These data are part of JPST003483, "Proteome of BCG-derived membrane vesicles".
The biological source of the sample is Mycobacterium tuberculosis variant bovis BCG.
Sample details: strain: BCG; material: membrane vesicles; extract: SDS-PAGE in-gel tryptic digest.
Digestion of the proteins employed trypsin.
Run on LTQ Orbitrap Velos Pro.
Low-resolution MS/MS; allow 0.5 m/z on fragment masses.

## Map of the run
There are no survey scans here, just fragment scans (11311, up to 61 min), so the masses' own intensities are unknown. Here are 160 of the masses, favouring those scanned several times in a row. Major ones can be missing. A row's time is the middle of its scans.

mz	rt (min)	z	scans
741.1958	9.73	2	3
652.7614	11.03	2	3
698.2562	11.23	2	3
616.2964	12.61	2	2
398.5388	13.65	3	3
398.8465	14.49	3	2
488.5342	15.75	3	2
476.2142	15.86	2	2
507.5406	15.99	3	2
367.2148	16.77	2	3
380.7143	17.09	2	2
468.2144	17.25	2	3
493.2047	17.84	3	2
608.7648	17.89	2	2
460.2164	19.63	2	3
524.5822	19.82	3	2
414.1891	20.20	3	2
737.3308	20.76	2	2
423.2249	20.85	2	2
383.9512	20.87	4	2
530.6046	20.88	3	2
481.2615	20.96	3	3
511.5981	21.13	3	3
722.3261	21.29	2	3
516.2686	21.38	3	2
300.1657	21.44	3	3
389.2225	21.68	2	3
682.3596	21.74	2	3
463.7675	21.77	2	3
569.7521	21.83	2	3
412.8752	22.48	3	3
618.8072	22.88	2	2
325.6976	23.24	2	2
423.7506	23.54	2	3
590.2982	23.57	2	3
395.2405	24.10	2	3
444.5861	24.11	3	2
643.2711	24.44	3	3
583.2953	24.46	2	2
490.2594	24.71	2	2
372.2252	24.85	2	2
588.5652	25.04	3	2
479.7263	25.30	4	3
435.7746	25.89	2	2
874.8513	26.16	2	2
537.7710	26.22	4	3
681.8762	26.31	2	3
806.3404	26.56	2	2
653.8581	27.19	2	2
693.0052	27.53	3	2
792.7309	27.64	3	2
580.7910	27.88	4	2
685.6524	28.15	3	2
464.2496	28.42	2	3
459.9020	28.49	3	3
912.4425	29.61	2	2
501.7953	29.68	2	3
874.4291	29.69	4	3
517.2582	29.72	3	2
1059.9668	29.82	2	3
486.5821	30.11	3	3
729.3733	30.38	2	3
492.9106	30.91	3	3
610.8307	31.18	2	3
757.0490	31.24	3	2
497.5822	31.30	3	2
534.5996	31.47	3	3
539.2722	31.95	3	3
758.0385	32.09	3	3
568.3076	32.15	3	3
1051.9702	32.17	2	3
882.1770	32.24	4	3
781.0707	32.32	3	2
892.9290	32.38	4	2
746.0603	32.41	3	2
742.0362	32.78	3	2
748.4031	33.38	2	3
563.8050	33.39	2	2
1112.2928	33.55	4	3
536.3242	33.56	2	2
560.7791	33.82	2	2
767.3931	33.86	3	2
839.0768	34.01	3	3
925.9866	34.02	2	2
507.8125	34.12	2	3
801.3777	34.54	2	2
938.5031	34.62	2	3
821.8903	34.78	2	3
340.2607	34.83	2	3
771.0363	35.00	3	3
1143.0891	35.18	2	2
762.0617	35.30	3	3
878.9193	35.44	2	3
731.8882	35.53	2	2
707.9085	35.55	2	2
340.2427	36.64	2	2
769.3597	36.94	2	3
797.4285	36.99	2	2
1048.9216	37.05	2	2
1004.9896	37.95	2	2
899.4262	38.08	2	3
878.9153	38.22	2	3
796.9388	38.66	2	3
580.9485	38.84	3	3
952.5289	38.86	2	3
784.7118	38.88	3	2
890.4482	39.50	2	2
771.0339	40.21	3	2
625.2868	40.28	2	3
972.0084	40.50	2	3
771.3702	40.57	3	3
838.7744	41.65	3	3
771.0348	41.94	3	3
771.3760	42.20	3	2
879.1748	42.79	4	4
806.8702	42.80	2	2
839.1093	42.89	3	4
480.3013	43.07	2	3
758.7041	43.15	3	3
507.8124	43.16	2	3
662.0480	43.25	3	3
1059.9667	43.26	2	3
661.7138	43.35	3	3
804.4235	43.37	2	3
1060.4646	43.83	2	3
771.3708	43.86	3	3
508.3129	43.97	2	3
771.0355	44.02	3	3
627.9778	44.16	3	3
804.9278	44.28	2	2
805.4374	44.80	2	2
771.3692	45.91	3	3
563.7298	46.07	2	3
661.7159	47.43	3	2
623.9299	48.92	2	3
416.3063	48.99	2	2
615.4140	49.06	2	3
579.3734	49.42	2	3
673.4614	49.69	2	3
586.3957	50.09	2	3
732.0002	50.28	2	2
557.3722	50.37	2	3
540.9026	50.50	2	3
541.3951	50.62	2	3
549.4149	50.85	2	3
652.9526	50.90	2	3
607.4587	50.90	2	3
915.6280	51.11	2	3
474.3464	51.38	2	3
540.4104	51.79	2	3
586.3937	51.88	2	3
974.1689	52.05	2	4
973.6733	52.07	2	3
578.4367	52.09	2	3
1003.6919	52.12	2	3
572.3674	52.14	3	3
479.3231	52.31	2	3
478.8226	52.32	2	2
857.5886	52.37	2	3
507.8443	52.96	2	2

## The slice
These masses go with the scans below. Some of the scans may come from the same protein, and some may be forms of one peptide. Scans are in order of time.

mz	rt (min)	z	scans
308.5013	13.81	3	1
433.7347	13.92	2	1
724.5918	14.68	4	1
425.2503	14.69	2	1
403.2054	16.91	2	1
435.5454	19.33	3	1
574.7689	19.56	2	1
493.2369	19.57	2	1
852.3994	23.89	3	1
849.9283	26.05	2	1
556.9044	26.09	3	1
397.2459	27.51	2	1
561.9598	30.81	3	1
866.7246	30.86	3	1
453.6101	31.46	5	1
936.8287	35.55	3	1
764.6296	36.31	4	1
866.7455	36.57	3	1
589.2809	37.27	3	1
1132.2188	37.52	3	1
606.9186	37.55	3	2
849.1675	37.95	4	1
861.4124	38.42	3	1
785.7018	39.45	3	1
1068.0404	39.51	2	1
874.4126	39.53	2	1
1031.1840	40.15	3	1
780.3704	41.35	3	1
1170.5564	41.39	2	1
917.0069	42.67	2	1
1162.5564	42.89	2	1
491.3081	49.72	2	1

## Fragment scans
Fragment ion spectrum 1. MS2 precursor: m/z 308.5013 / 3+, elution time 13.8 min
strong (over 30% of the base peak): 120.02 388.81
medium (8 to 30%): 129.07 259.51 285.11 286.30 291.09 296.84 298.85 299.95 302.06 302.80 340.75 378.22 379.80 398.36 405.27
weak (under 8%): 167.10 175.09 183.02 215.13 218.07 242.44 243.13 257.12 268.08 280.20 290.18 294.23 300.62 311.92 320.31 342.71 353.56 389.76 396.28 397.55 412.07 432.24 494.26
What each peak is:
- y_6++, 388.81
- immonium F, 120.02
- b_2, 285.11
- parent-H2O+++, 302.80
- y_1-H2O, 129.07
- y_5++, 320.31
- y_2, 218.07
Call: FHQVH[Carbamidomethyl]AK 90%
From: Non-homologous end joining protein Ku (mku, P9WKD9)

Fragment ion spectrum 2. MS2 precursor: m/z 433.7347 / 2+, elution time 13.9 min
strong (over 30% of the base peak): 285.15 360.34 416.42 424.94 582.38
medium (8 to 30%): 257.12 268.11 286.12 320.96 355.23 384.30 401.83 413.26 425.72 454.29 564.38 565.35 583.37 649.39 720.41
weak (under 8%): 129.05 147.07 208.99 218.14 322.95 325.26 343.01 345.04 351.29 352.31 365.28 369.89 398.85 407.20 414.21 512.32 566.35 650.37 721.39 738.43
Relative to scan 1, this peptide measures about 57.03 Da lighter. The peaks in common include that scan's b_2 and y_2. Moved by the same mass, divided by the ion's charge: that scan's y_6++ to 360.34.
What each peak is:
- y_5, 582.38
- b_2, 285.15
- parent-H2O++, 424.94
- y_6++, 360.34
- y_5 M+1, 583.37
- y_5-NH3, 565.35
- b_2-NH3, 268.11
- y_4, 454.29
- b_3, 413.26
- y_5-H2O, 564.38
- b_6, 720.41
- b_5, 649.39
- y_3, 355.23
- a_2, 257.12
- y_2, 218.14
- b_4, 512.32
- b_6 M+1, 721.39
- y_1, 147.07
- b_5 M+1, 650.37
- y_1-H2O, 129.05
- b_3 M+1, 414.21
- y_5-NH3 M+1, 566.35
Call: FHQVHAK 99%
From: Non-homologous end joining protein Ku (mku, P9WKD9)

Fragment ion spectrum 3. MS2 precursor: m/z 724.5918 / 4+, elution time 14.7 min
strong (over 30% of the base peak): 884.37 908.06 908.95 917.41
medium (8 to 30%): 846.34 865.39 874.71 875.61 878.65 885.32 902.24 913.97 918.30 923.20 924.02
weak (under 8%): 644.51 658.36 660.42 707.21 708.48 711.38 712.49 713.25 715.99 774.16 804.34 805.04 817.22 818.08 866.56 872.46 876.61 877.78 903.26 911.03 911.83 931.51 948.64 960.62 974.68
What each peak is: none
Call: unknown

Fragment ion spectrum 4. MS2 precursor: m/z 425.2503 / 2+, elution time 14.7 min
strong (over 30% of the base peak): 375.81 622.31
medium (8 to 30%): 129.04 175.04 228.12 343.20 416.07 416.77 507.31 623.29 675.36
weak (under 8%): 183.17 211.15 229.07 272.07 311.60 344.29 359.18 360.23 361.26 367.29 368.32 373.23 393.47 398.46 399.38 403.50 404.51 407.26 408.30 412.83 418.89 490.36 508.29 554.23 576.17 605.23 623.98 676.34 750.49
What each peak is:
- y_5, 622.31
- y_6++, 375.81
- y_5 M+1, 623.29
- y_4, 507.31
- parent-H2O++, 416.07
- b_2, 228.12
- y_1, 175.04
- b_6, 675.36
- b_3, 343.20
- y_3, 360.23
- y_4 M+1, 508.29
- y_6, 750.49
- b_6 M+1, 676.34
- b_2-NH3, 211.15
- y_3 M+1, 361.26
Call: VKDFGKR 99%
From: Non-homologous end joining protein Ku (mku, P9WKD9)

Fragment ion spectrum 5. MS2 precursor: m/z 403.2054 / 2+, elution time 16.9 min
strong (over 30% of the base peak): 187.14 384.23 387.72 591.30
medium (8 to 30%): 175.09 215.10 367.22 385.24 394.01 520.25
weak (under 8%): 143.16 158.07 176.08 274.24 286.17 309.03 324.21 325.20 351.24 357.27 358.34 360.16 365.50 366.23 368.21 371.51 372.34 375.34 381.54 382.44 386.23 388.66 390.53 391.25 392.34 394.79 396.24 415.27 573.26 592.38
What each peak is:
- y_5, 591.30
- a_2, 187.14
- b_2, 215.10
- parent-H2O++, 394.01
- y_1, 175.09
- y_4, 520.25
- y_3, 391.25
- b_3, 286.17
- y_5 M+1, 592.38
- y_1-NH3, 158.07
- y_3 M+1, 392.34
Call: TLAETDR 95%
From: Non-homologous end joining protein Ku (mku, P9WKD9)

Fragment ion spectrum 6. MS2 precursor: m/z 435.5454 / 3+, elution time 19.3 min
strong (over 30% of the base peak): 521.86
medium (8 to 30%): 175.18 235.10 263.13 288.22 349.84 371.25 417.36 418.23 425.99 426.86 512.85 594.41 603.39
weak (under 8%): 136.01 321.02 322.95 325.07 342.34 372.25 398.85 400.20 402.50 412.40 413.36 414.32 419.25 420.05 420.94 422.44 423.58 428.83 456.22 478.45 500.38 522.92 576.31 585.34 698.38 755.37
What each peak is:
- y_9++, 521.86
- y_10-H2O++, 594.41
- a_2, 235.10
- y_9-H2O++, 512.85
- b_2, 263.13
- y_10++, 603.39
- y_2, 288.22
- y_1, 175.18
- y_8++, 478.45
- immonium Y, 136.01
Call: VYSATADH[Carbamidomethyl]DIR 45%; or VYSATADHD[Carbamidomethyl]IR 10%; or VYSATAD[Carbamidomethyl]HDIR 10%; or other 35%
The peaks do not settle the modification site.
From: Non-homologous end joining protein Ku (mku, P9WKD9), if the peptide is right

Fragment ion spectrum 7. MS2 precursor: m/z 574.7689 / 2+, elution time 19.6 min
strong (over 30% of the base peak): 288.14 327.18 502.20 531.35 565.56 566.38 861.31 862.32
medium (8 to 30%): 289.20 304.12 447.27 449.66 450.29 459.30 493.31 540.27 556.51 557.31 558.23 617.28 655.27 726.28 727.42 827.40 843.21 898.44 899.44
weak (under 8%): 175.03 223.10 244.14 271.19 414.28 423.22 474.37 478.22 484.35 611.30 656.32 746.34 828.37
What each peak is:
- y_2, 288.14
- b_8, 861.31
- parent-H2O++, 565.56
- b_8 M+1, 862.32
- y_9++, 493.31
- y_8++, 449.66
- y_4, 540.27
- y_5, 655.27
- y_6, 726.28
- y_7, 827.40
- b_8-H2O, 843.21
- y_8, 898.44
- y_6 M+1, 727.42
- b_3-H2O, 304.12
- y_1, 175.03
- y_7 M+1, 828.37
- y_5 M+1, 656.32
- y_7++, 414.28
- a_2, 223.10
- y_9-H2O++, 484.35
- b_4, 423.22
- b_7, 746.34
- y_2-NH3, 271.19
Call: YSATADHDIR 99%
From: Non-homologous end joining protein Ku (mku, P9WKD9)

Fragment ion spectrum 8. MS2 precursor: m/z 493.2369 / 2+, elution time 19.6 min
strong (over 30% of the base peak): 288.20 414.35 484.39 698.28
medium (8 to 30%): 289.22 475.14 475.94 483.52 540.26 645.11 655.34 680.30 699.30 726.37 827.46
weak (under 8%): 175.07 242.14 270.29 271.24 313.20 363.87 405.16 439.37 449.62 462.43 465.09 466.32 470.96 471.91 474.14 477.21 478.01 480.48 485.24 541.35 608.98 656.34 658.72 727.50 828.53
Compared with scan 7, the neutral mass is about 163.06 Da lighter. The peaks in common include scan 7's y_1, y_2, y_4, y_5, y_6, y_7 and y_7++. Moved by the same mass: scan 7's b_8 to 698.28 (b_7 here).
What each peak is:
- y_2, 288.20
- b_7, 698.28
- parent-H2O++, 484.39
- y_7++, 414.35
- b_7 M+1, 699.30
- y_4, 540.26
- y_5, 655.34
- y_6, 726.37
- b_7-H2O, 680.30
- y_7, 827.46
- y_1, 175.07
- y_6 M+1, 727.50
- y_4 M+1, 541.35
- y_6++, 363.87
- y_7 M+1, 828.53
- y_5 M+1, 656.34
- b_3-H2O, 242.14
- y_2-H2O, 270.29
- b_4-H2O, 313.20
Call: SATADHDIR 99%
From: Non-homologous end joining protein Ku (mku, P9WKD9)

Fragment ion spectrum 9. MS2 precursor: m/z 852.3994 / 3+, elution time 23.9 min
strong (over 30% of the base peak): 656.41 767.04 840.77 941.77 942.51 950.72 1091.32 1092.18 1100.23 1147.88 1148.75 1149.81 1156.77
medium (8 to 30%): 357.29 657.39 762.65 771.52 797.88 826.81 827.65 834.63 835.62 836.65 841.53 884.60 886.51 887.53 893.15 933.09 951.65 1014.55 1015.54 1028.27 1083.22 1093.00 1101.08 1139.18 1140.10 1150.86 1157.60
What each peak is: none
Call: no reliable match

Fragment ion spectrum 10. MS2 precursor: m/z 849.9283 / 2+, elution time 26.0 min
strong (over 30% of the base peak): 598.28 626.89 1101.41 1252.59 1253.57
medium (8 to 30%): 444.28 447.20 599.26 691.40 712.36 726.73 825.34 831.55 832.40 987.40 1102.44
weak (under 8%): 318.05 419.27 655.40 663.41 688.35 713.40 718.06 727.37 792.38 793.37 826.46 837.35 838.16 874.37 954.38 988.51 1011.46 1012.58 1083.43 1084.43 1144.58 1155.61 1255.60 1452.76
What each peak is:
- y_13++, 626.89
- y_13, 1252.59
- y_6, 598.28
- y_13 M+1, 1253.57
- b_11, 1101.41
- y_7, 712.36
- y_14++, 691.40
- b_11 M+1, 1102.44
- y_15++, 726.73
- y_6 M+1, 599.26
- b_4, 447.20
- y_8, 825.34
- b_10, 987.40
- y_4, 444.28
- y_10, 1011.46
- y_7 M+1, 713.40
- b_13, 1255.60
- b_11-NH3, 1084.43
- b_7, 688.35
- b_9, 874.37
- b_11-H2O, 1083.43
- y_9, 954.38
- y_10 M+1, 1012.58
- b_10 M+1, 988.51
- a_4, 419.27
- b_3, 318.05
- y_15, 1452.76
- y_8 M+1, 826.46
- y_12, 1155.61
Call: FVAEPGSGELNPGPATR 99%
From: Multifunctional non-homologous end joining DNA repair protein LigD (ligD, P9WNV3)

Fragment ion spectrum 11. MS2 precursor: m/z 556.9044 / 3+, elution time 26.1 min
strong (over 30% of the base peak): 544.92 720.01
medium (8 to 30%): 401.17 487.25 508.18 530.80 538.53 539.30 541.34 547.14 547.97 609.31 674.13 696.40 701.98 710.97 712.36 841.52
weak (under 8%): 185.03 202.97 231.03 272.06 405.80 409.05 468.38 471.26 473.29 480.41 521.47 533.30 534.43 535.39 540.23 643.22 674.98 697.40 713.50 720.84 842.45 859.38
What each peak is: none
Call: unidentified

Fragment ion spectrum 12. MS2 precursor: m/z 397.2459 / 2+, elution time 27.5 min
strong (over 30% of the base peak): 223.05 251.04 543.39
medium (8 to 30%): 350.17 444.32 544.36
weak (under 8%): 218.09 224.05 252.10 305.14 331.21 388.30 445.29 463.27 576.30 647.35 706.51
What each peak is:
- y_5, 543.39
- a_2, 223.05
- b_2, 251.04
- y_4, 444.32
- y_5 M+1, 544.36
- b_3, 350.17
- y_3, 331.21
- parent-H2O++, 388.30
- b_4, 463.27
- y_2, 218.09
- b_5, 576.30
- b_6, 647.35
Call: SYVLLAK 99%
From: Non-homologous end joining protein Ku (mku, P9WKD9)

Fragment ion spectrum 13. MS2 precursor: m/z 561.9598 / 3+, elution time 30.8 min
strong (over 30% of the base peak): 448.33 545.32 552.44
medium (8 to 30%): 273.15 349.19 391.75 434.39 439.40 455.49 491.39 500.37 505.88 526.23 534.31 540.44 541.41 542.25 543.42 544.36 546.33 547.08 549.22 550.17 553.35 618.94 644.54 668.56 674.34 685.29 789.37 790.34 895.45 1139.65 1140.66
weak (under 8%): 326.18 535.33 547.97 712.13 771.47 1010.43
What each peak is:
- y_5, 545.32
- y_4 or b_8++, 448.33
- y_7, 789.37
- b_9++, 505.88
- y_5++, 273.15
- y_5 M+1, 546.33
- b_6, 685.29
- y_3, 349.19
- b_10, 1139.65
- y_9++, 500.37
- b_8, 895.45
- y_6, 674.34
- b_7++, 391.75
- b_12++, 668.56
- b_10 M+1, 1140.66
- y_9-H2O++, 491.39
- y_7 M+1, 790.34
- b_8-H2O++, 439.40
- b_11++, 618.94
- y_7-H2O, 771.47
- b_13++, 712.13
- b_9, 1010.43
Call: GLHLYTPLDEPVSSR 99%
From: Multifunctional non-homologous end joining DNA repair protein LigD (ligD, P9WNV3)

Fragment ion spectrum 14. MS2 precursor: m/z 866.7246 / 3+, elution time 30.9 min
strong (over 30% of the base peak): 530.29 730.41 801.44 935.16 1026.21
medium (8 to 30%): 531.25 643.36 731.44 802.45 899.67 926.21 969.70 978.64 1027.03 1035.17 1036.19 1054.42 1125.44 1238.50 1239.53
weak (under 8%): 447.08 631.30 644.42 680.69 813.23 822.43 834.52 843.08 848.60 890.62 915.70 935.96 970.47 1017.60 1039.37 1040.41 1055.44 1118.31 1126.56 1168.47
What each peak is:
- b_20-H2O++, 1026.21
- y_4, 530.29
- b_18++, 935.16
- y_7, 801.44
- y_6, 730.41
- b_20++, 1035.17
- b_17++, 899.67
- b_12, 1238.50
- b_19-H2O++, 969.70
- y_4 M+1, 531.25
- y_5, 643.36
- b_19++, 978.64
- b_12 M+1, 1239.53
- y_7 M+1, 802.45
- b_10, 1054.42
- b_18-H2O++, 926.21
- b_11, 1125.44
- y_6 M+1, 731.44
- b_10 M+1, 1055.44
- b_16++, 843.08
- b_17-H2O++, 890.62
- y_21++, 1118.31
- y_12++, 680.69
- y_5 M+1, 644.42
- y_15++, 822.43
Call: AYESGDGQM[Oxidation]VAITDDDIASLPEER 90%
From: Non-homologous end joining protein Ku (mku, P9WKD9)

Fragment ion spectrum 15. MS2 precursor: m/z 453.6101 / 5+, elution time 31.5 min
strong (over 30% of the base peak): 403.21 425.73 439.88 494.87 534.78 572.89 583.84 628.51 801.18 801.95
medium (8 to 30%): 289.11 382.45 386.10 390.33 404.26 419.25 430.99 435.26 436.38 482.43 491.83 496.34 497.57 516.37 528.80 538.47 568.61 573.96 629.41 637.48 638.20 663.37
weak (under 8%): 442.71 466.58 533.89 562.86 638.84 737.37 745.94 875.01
What each peak is:
- y_4, 403.21
- b_8++, 439.88
- y_14++ or b_14++, 801.18
- y_10++, 572.89
- y_11++ or b_12-H2O++, 637.48
- b_9++, 496.34
- y_4 M+1, 404.26
- y_3, 289.11
- y_5, 516.37
- y_6, 663.37
- b_4-H2O, 419.25
- b_7++, 390.33
- b_13++, 737.37
- b_15++, 875.01
Call: LGEHNIDVLEGNEQFINAAK + an iron(III) ion in place of three protons (+52.911 Da) (site open) 40%; or other 60%
From: Trypsin (P00761, Sus scrofa), a common contaminant, if the peptide is right

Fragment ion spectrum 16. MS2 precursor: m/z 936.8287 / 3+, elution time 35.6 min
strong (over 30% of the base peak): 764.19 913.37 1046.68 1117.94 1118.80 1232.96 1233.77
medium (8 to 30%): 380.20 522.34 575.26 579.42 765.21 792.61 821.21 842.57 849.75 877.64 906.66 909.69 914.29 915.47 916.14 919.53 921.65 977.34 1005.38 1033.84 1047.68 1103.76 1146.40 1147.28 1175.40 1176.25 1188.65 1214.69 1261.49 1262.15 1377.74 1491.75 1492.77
What each peak is:
- y_24++, 1232.96
- y_22++, 1117.94
- y_15++, 764.19
- b_7 or y_18++, 913.37
- y_10, 1046.68
- y_23++, 1175.40
- y_16++, 821.21
- y_17++, 877.64
- y_4, 522.34
- y_10 M+1, 1047.68
- b_17-H2O++, 921.65
- y_20++, 1005.38
- b_4, 575.26
Call: [Carbamidomethyl]-TWDDPQIAALNPGVNLPGTAVVPLHR 30%; or other 70%
From: Phosphate-binding protein PstS 1 (pstS1, P9WGU1), if the peptide is right

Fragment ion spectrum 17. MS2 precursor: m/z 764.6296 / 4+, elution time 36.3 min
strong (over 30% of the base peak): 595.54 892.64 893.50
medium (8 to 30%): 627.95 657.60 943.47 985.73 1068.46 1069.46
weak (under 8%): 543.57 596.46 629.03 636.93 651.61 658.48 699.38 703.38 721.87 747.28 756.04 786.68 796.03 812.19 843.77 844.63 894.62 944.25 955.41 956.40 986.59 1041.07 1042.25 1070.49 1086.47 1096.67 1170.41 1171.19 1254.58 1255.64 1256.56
What each peak is:
- y_15++, 892.64
- y_15+++, 595.54
- y_16+++, 657.60
- b_9-H2O, 1068.46
- y_16++, 985.73
- b_9-H2O M+1, 1069.46
- y_8-H2O or y_23+++, 943.47
- b_10-H2O++, 627.95
- b_10-H2O, 1254.58
- b_10-H2O M+1, 1255.64
- b_8-H2O, 955.41
- y_6, 699.38
- b_10++, 636.93
- b_8-H2O M+1, 956.40
- y_17++, 1042.25
- b_9, 1086.47
- y_12++, 721.87
Call: EVM[Oxidation]M[Oxidation]VHTLLWPDEIRDPDFPVLDQK 90%
From: Non-homologous end joining protein Ku (mku, P9WKD9)

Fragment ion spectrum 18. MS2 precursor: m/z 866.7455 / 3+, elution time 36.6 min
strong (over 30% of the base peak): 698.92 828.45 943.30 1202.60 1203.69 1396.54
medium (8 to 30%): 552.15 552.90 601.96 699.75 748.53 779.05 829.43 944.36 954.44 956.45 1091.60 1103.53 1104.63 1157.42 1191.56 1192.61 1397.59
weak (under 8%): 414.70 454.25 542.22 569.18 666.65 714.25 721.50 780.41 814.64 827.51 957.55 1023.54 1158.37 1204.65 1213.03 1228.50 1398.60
What each peak is:
- y_12++, 698.92
- b_10, 1202.60
- y_12, 1396.54
- b_15++, 828.45
- y_7, 943.30
- b_10 M+1, 1203.69
- y_12 M+1, 1397.59
- b_14++, 779.05
- b_9, 1103.53
- y_7 M+1, 944.36
- b_10++, 601.96
- y_9, 1157.42
- b_8, 956.45
- b_9++, 552.15
- b_9 M+1, 1104.63
- y_13++, 748.53
- y_9 M+1, 1158.37
- b_7, 827.51
- b_21++, 1213.03
- b_8 M+1, 957.55
- b_13++, 721.50
- y_10, 1228.50
Call: SREIEVLEFVPAADVDPM[Oxidation]M[Oxidation]FDR 99%
From: Non-homologous end joining protein Ku (mku, P9WKD9)

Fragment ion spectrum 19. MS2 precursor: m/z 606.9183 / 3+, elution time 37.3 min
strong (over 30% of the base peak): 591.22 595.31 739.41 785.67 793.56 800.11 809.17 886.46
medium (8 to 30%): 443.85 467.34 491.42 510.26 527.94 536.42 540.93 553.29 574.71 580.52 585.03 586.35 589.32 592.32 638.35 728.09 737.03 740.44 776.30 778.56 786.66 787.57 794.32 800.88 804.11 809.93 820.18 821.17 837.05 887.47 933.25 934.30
What each peak is:
- b_14++, 793.56
- b_11++, 591.22
- y_14++, 809.17
- y_6, 739.41
- y_7, 886.46
- b_10++, 540.93
- b_9, 933.25
- y_12++ or b_13++, 737.03
- y_5, 638.35
- b_8, 820.18
- y_7++, 443.85
- b_9 M+1, 934.30
- y_6 M+1, 740.44
- y_7 M+1, 887.47
- b_9++, 467.34
- b_15++, 837.05
- b_8 M+1, 821.17
- y_4, 510.26
Call: SDGSGDTFLFTQYLSK with an iron(III) ion in place of three protons (+52.911 Da); the site is not settled 40%; or other 60%
From: Phosphate-binding protein PstS 1 (pstS1, P9WGU1), if the peptide is right

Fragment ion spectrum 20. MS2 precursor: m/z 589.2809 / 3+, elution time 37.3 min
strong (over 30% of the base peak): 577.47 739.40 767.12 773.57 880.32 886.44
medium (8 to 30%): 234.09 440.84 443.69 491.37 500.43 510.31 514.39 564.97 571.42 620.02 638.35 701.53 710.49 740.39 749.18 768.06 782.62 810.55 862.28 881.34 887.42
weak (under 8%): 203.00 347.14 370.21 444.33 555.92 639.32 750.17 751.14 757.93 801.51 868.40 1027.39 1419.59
What each peak is:
- b_14++ or b_8, 767.12
- y_14-H2O++, 773.57
- y_6, 739.40
- y_7, 886.44
- b_9, 880.32
- y_14++, 782.62
- y_12++ or b_13++, 710.49
- y_12-H2O++ or b_13-H2O++, 701.53
- y_5, 638.35
- y_7++, 443.69
- b_8-H2O, 749.18
- y_4, 510.31
- b_11++ or y_9-H2O++, 564.97
- y_2, 234.09
- b_15++, 810.55
- y_7 M+1, 887.42
- y_8++, 500.43
- b_9++, 440.84
- y_6 M+1, 740.39
- b_9-H2O, 862.28
- b_10++, 514.39
- b_12-H2O++ or b_7, 620.02
- y_8-H2O++, 491.37
- b_9 M+1, 881.34
- b_14-H2O++, 757.93
- y_6++, 370.21
- b_11-H2O++, 555.92
- b_10, 1027.39
- y_7-H2O, 868.40
- b_2, 203.00
- b_15-H2O++, 801.51
- b_8-H2O M+1, 750.17
- y_5 M+1, 639.32
Call: SDGSGDTFLFTQYLSK 99%
From: Phosphate-binding protein PstS 1 (pstS1, P9WGU1)

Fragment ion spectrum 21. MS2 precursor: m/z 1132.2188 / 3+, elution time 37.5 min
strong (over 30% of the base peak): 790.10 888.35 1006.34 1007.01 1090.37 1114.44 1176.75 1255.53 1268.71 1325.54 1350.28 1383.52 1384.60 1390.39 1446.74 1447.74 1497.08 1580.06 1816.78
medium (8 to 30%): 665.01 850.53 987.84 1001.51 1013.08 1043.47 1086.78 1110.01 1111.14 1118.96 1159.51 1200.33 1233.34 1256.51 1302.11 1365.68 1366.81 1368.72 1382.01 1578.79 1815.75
What each peak is:
- y_24++, 1350.28
- y_17++, 1006.34
- b_14, 1383.52
- b_14 M+1, 1384.60
- y_21++, 1176.75
- b_26++, 1390.39
- b_27++, 1446.74
- y_19++, 1090.37
- y_22++, 1233.34
- y_7, 850.53
- b_10, 1043.47
- b_18, 1815.75
- y_20++, 1118.96
- y_20-H2O++, 1110.01
- b_14-H2O, 1365.68
- b_14-H2O M+1, 1366.81
Call: TPANQAISM[Oxidation]IDGPAPDGYPIINYEYAIVN[Deamidated]NR 35%; or TPANQAISM[Oxidation]IDGPAPDGYPIINYEYAIVNN[Deamidated]R 35%; or other 30%
The peaks do not settle the modification site.
From: Phosphate-binding protein PstS 1 (pstS1, P9WGU1), if the peptide is right

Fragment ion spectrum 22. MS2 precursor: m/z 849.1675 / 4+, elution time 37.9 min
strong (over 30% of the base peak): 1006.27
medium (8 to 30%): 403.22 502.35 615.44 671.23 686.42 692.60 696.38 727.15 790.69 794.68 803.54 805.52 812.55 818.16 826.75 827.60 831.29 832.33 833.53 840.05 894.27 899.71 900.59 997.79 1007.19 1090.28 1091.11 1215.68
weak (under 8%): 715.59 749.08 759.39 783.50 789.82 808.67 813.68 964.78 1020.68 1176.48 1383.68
What each peak is:
- y_17++, 1006.27
- y_19++, 1090.28
- b_7, 696.38
- b_17-H2O++, 818.16
- b_17++, 826.75
- y_5, 615.44
- y_3, 403.22
- b_18-H2O++ or y_15++, 899.71
- b_14++, 692.60
- b_12, 1215.68
- y_6, 686.42
- y_4, 502.35
- b_8, 783.50
- b_14, 1383.68
- y_21++, 1176.48
Call: TPANQAISM[Oxidation]IDGPAPDGYPIINYEYAIVNNR 90%
From: Phosphate-binding protein PstS 1 (pstS1, P9WGU1)

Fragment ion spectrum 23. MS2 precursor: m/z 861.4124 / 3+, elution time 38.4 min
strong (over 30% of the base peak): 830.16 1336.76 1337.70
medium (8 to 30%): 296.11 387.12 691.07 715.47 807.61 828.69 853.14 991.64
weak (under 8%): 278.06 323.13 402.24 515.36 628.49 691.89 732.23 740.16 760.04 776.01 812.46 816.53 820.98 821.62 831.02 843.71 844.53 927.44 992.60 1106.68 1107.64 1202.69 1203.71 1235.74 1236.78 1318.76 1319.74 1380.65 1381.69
What each peak is:
- y_12++, 691.07
- b_15++, 828.69
- y_5, 715.47
- b_10, 1202.69
- y_12, 1380.65
- b_10 M+1, 1203.71
- y_7, 927.44
- y_12 M+1, 1381.69
- y_6, 812.46
Call: SREIEVLEFVPAADVDPM[Oxidation]MFDR 35%; or SREIEVLEFVPAADVDPMM[Oxidation]FDR 20%; or other 45%
The peaks do not settle the modification site.
From: Non-homologous end joining protein Ku (mku, P9WKD9), if the peptide is right

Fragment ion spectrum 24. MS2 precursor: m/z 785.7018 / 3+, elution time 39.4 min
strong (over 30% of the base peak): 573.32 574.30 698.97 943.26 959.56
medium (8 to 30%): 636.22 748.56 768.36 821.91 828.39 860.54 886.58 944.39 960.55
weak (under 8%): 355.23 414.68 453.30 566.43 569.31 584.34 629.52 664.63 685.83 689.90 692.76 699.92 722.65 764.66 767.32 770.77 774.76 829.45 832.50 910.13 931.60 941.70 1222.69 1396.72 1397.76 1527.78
Against scan 18, this peptide measures about 243.13 Da lighter. Shared peaks include scan 18's y_12, y_12++ and y_13++. Shifted by that mass: scan 18's b_9 to 860.54 (b_7 here), b_10 to 959.56 (b_8 here).
What each peak is:
- y_12++, 698.97
- y_16++, 943.26
- b_8, 959.56
- y_6, 828.39
- y_13++, 748.56
- y_15++ or b_16++, 886.58
- y_14++, 821.91
- b_8 M+1, 960.55
- b_7, 860.54
- y_6++, 414.68
- b_14++, 764.66
- y_6 M+1, 829.45
- y_12-H2O++, 689.90
- b_4-H2O, 453.30
- a_7, 832.50
- a_8, 931.60
- y_12 M+1, 1397.76
- b_14, 1527.78
- y_12, 1396.72
Call: EIEVLEFVPAADVDPM[Oxidation]M[Oxidation]FDR 90%
From: Non-homologous end joining protein Ku (mku, P9WKD9)

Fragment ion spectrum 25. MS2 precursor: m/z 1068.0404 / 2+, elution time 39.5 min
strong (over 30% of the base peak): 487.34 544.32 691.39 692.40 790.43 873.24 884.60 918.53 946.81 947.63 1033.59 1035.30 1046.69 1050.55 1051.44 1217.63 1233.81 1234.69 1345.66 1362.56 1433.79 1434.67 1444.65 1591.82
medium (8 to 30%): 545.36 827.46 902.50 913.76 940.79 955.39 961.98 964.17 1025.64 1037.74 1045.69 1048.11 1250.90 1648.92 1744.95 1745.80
What each peak is:
- y_7, 691.39
- y_6, 544.32
- y_17++, 873.24
- y_9, 918.53
- y_7 M+1, 692.40
- b_14, 1444.65
- y_12, 1233.81
- y_14, 1433.79
- b_15, 1591.82
- y_5, 487.34
- y_13, 1362.56
- y_10, 1033.59
- b_13, 1345.66
- b_12, 1217.63
- y_8, 790.43
- b_9, 902.50
- y_17, 1744.95
- y_17 M+1, 1745.80
- b_16, 1648.92
- y_6 M+1, 545.36
Call: VGYAPTLAESLDQVFGPGTGR 99%
From: UPF0182 protein MT0070 (MT0070, P9WFL4) (or a close relative)

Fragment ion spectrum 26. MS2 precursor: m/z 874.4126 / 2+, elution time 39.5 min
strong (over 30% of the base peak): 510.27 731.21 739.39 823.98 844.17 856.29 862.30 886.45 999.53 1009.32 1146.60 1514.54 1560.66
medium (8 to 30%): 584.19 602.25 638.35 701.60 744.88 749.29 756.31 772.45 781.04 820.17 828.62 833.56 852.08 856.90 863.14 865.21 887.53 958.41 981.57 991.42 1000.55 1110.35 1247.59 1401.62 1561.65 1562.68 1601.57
What each peak is:
- y_7, 886.45
- y_6, 739.39
- y_8, 999.53
- b_9, 862.30
- b_8-H2O, 731.21
- b_10, 1009.32
- b_14, 1514.54
- y_9, 1146.60
- y_4, 510.27
- b_7, 602.25
- b_10-H2O, 991.42
- b_8, 749.29
- b_13 or y_12, 1401.62
- y_5, 638.35
- b_11, 1110.35
- y_10, 1247.59
- b_7-H2O, 584.19
- b_15, 1601.57
- y_8 M+1, 1000.55
- y_13++, 744.88
- b_9 M+1, 863.14
- parent-H2O++, 865.21
- y_8-H2O, 981.57
- y_7 M+1, 887.53
- y_12++, 701.60
Call: SDGSGD[Dehydrated]TFLFTQYLSK 45%; or SDGS[Dehydrated]GDTFLFTQYLSK 25%; or SD[Dehydrated]GSGDTFLFTQYLSK 10%; or S[Dehydrated]DGSGDTFLFTQYLSK 5%; or other 15%
The peaks do not settle the modification site.
From: Phosphate-binding protein PstS 1 (pstS1, P9WGU1)

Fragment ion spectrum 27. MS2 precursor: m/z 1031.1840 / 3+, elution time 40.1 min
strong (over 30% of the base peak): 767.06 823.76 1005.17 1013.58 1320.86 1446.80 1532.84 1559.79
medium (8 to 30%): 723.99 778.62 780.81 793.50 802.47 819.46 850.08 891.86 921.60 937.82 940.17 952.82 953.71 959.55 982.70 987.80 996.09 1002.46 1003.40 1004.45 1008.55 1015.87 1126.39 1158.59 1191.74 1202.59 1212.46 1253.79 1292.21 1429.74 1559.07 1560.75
What each peak is:
- y_16++, 767.06
- b_16, 1559.79
- y_16, 1532.84
- y_17++, 823.76
- b_15, 1446.80
- y_14 or b_28++, 1320.86
- b_27++, 1292.21
- b_16++, 780.81
- y_10, 921.60
- b_16 M+1, 1560.75
- y_9, 793.50
- y_25++ or b_25-H2O++, 1212.46
- a_13, 1158.59
- b_15-NH3 or b_30++, 1429.74
Call: GLGEAQLGNSSGN[Deamidated]FLLPDAQSIQAAAAGFASK 45%; or GLGEAQLGN[Deamidated]SSGNFLLPDAQSIQAAAAGFASK 25%; or GLGEAQ[Deamidated]LGNSSGNFLLPDAQSIQAAAAGFASK 10%; or other 20%
The peaks do not settle the modification site.
From: Phosphate-binding protein PstS 1 (pstS1, P9WGU1)

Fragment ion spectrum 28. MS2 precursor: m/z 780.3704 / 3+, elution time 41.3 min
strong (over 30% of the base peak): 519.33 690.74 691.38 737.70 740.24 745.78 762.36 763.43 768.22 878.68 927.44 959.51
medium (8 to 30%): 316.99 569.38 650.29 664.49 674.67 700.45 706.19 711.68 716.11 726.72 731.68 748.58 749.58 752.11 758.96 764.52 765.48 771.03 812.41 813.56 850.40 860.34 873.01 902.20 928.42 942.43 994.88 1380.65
What each peak is:
- b_8, 959.51
- y_12++, 690.74
- y_15++ or b_16++, 878.68
- y_13++, 740.24
- y_7, 927.44
- y_7 M+1, 928.42
- y_6, 812.41
- y_12, 1380.65
- b_7, 860.34
Call: EIEVLEFVPAADVDPMM[Oxidation]FDR 50%; or EIEVLEFVPAADVDPM[Oxidation]MFDR 40%
The peaks do not settle the modification site.
From: Non-homologous end joining protein Ku (mku, P9WKD9)

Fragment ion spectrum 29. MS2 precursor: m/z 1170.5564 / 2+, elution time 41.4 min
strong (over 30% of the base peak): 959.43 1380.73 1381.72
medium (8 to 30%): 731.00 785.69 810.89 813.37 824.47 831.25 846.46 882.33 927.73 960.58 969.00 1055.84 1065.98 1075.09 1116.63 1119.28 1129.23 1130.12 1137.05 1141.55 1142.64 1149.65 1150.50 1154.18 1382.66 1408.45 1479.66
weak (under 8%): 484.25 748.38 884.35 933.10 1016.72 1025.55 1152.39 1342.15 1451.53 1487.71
What each peak is:
- y_12, 1380.73
- y_12 M+1, 1381.72
- b_8, 959.43
- y_9, 1141.55
- y_13, 1479.66
- b_8 M+1, 960.58
Call: EIEVLEFVPAADVDPM[Oxidation]MFDR at M+1 25%; or EIEVLEFVPAADVDPMM[Oxidation]FDR at M+1 25%; or other 50%
The peaks do not settle the modification site.
From: Non-homologous end joining protein Ku (mku, P9WKD9), if the peptide is right

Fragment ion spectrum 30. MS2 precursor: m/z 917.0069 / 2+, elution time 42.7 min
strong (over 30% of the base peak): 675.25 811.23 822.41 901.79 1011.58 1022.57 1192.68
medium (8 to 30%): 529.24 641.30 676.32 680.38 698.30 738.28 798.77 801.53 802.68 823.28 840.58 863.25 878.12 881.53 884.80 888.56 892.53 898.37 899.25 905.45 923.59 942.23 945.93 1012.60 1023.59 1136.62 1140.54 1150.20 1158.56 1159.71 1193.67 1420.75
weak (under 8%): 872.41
What each peak is:
- b_8, 811.23
- y_7, 675.25
- y_8, 822.41
- y_10, 1022.57
- b_10, 1011.58
- y_12, 1192.68
- b_11-H2O, 1140.54
- y_12 M+1, 1193.67
- y_8 M+1, 823.28
- b_9-H2O, 892.53
- b_7, 698.30
- b_11, 1158.56
- b_6, 641.30
- y_7 M+1, 676.32
- b_11 M+1, 1159.71
- y_9, 923.59
- b_10 M+1, 1012.60
- b_7-H2O, 680.38
- y_10 M+1, 1023.59
- y_9-H2O, 905.45
- y_14, 1420.75
Call: DLLADIGLVTFPVTSGSK 90%
From: Multifunctional non-homologous end joining DNA repair protein LigD (ligD, P9WNV3)

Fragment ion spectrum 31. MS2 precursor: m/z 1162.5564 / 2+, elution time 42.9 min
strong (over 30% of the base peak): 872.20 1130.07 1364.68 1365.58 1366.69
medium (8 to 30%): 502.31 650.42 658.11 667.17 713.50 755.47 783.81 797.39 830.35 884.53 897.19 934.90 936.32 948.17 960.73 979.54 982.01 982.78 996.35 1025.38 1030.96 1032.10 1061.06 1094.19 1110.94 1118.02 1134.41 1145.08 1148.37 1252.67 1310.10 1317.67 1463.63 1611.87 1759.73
What each peak is:
- y_12, 1364.68
- y_12 M+1, 1365.58
- y_13, 1463.63
- b_6, 713.50
Call: EIEVLEFVPAADVDPMMFDR at M+1 50%; or other 50%
From: Non-homologous end joining protein Ku (mku, P9WKD9), if the peptide is right

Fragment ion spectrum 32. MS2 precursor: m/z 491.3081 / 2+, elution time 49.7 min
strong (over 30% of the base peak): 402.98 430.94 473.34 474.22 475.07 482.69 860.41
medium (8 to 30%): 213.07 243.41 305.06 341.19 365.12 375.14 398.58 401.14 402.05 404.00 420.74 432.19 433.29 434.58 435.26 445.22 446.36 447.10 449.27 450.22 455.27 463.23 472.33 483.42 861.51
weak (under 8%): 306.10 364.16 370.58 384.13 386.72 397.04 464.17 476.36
What each peak is: none
Call: unidentified

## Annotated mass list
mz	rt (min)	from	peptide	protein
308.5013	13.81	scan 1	FHQVH[Carbamidomethyl]AK	mku
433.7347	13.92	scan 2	FHQVHAK	mku
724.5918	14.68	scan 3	unassigned	-
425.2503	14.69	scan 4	VKDFGKR	mku
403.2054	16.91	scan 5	TLAETDR	mku
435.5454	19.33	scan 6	VYSATADH[Carbamidomethyl]DIR (only a guess)	mku, if the peptide is right
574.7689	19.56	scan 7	YSATADHDIR	mku
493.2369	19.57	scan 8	SATADHDIR	mku
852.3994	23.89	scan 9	unassigned	-
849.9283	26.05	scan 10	FVAEPGSGELNPGPATR	ligD
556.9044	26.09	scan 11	unassigned	-
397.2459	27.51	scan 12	SYVLLAK	mku
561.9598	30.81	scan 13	GLHLYTPLDEPVSSR	ligD
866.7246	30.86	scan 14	AYESGDGQM[Oxidation]VAITDDDIASLPEER	mku
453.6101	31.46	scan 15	LGEHNIDVLEGNEQFINAAK with an iron(III) ion in place of three protons (+52.911 Da) (unlocalised) (only a guess)	Trypsin (P00761) of Sus scrofa, a contaminant, if the peptide is right
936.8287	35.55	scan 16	[Carbamidomethyl]-TWDDPQIAALNPGVNLPGTAVVPLHR (only a guess)	pstS1, if the peptide is right
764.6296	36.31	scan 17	EVM[Oxidation]M[Oxidation]VHTLLWPDEIRDPDFPVLDQK	mku
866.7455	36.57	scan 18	SREIEVLEFVPAADVDPM[Oxidation]M[Oxidation]FDR	mku
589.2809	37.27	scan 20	SDGSGDTFLFTQYLSK	pstS1
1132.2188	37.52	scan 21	TPANQAISM[Oxidation]IDGPAPDGYPIINYEYAIVN[Deamidated]NR (only a guess)	pstS1, if the peptide is right
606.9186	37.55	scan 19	SDGSGDTFLFTQYLSK with an iron(III) ion in place of three protons (+52.911 Da); the site is not settled (only a guess)	pstS1, if the peptide is right
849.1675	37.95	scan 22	TPANQAISM[Oxidation]IDGPAPDGYPIINYEYAIVNNR	pstS1
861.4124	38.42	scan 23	SREIEVLEFVPAADVDPM[Oxidation]MFDR (only a guess)	mku, if the peptide is right
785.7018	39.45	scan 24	EIEVLEFVPAADVDPM[Oxidation]M[Oxidation]FDR	mku
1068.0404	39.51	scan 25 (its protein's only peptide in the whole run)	VGYAPTLAESLDQVFGPGTGR	MT0070 (or a close relative) (rests on one peptide)
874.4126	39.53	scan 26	SDGSGD[Dehydrated]TFLFTQYLSK (site uncertain)	pstS1
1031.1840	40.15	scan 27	GLGEAQLGNSSGN[Deamidated]FLLPDAQSIQAAAAGFASK (site uncertain)	pstS1
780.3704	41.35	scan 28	EIEVLEFVPAADVDPMM[Oxidation]FDR (site uncertain)	mku
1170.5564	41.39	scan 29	EIEVLEFVPAADVDPM[Oxidation]MFDR at M+1 (only a guess)	mku, if the peptide is right
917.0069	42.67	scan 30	DLLADIGLVTFPVTSGSK	ligD
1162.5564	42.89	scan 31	EIEVLEFVPAADVDPMMFDR at M+1 (only a guess)	mku, if the peptide is right
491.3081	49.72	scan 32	unassigned	-

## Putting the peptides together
- Scans 1, 2, 4, 5, 7, 8, 12, 14, 17, 18, 24 and 28: 10 peptides of Non-homologous end joining protein Ku (mku, P9WKD9). These scans cover residues 21-37, 63-108, 121-134 and 153-184 of its 273 residues. Scans 6, 23, 29 and 31 may belong here too.
- Scans 10, 13 and 30: 3 peptides of Multifunctional non-homologous end joining DNA repair protein LigD (ligD, P9WNV3). These scans cover residues 117-133 and 158-190 of its 759 residues.
- Scans 20, 22, 26 and 27: 3 peptides of Phosphate-binding protein PstS 1 (pstS1, P9WGU1). These scans cover residues 186-201 and 260-322 of its 374 residues. Scans 16, 19 and 21 may belong here too.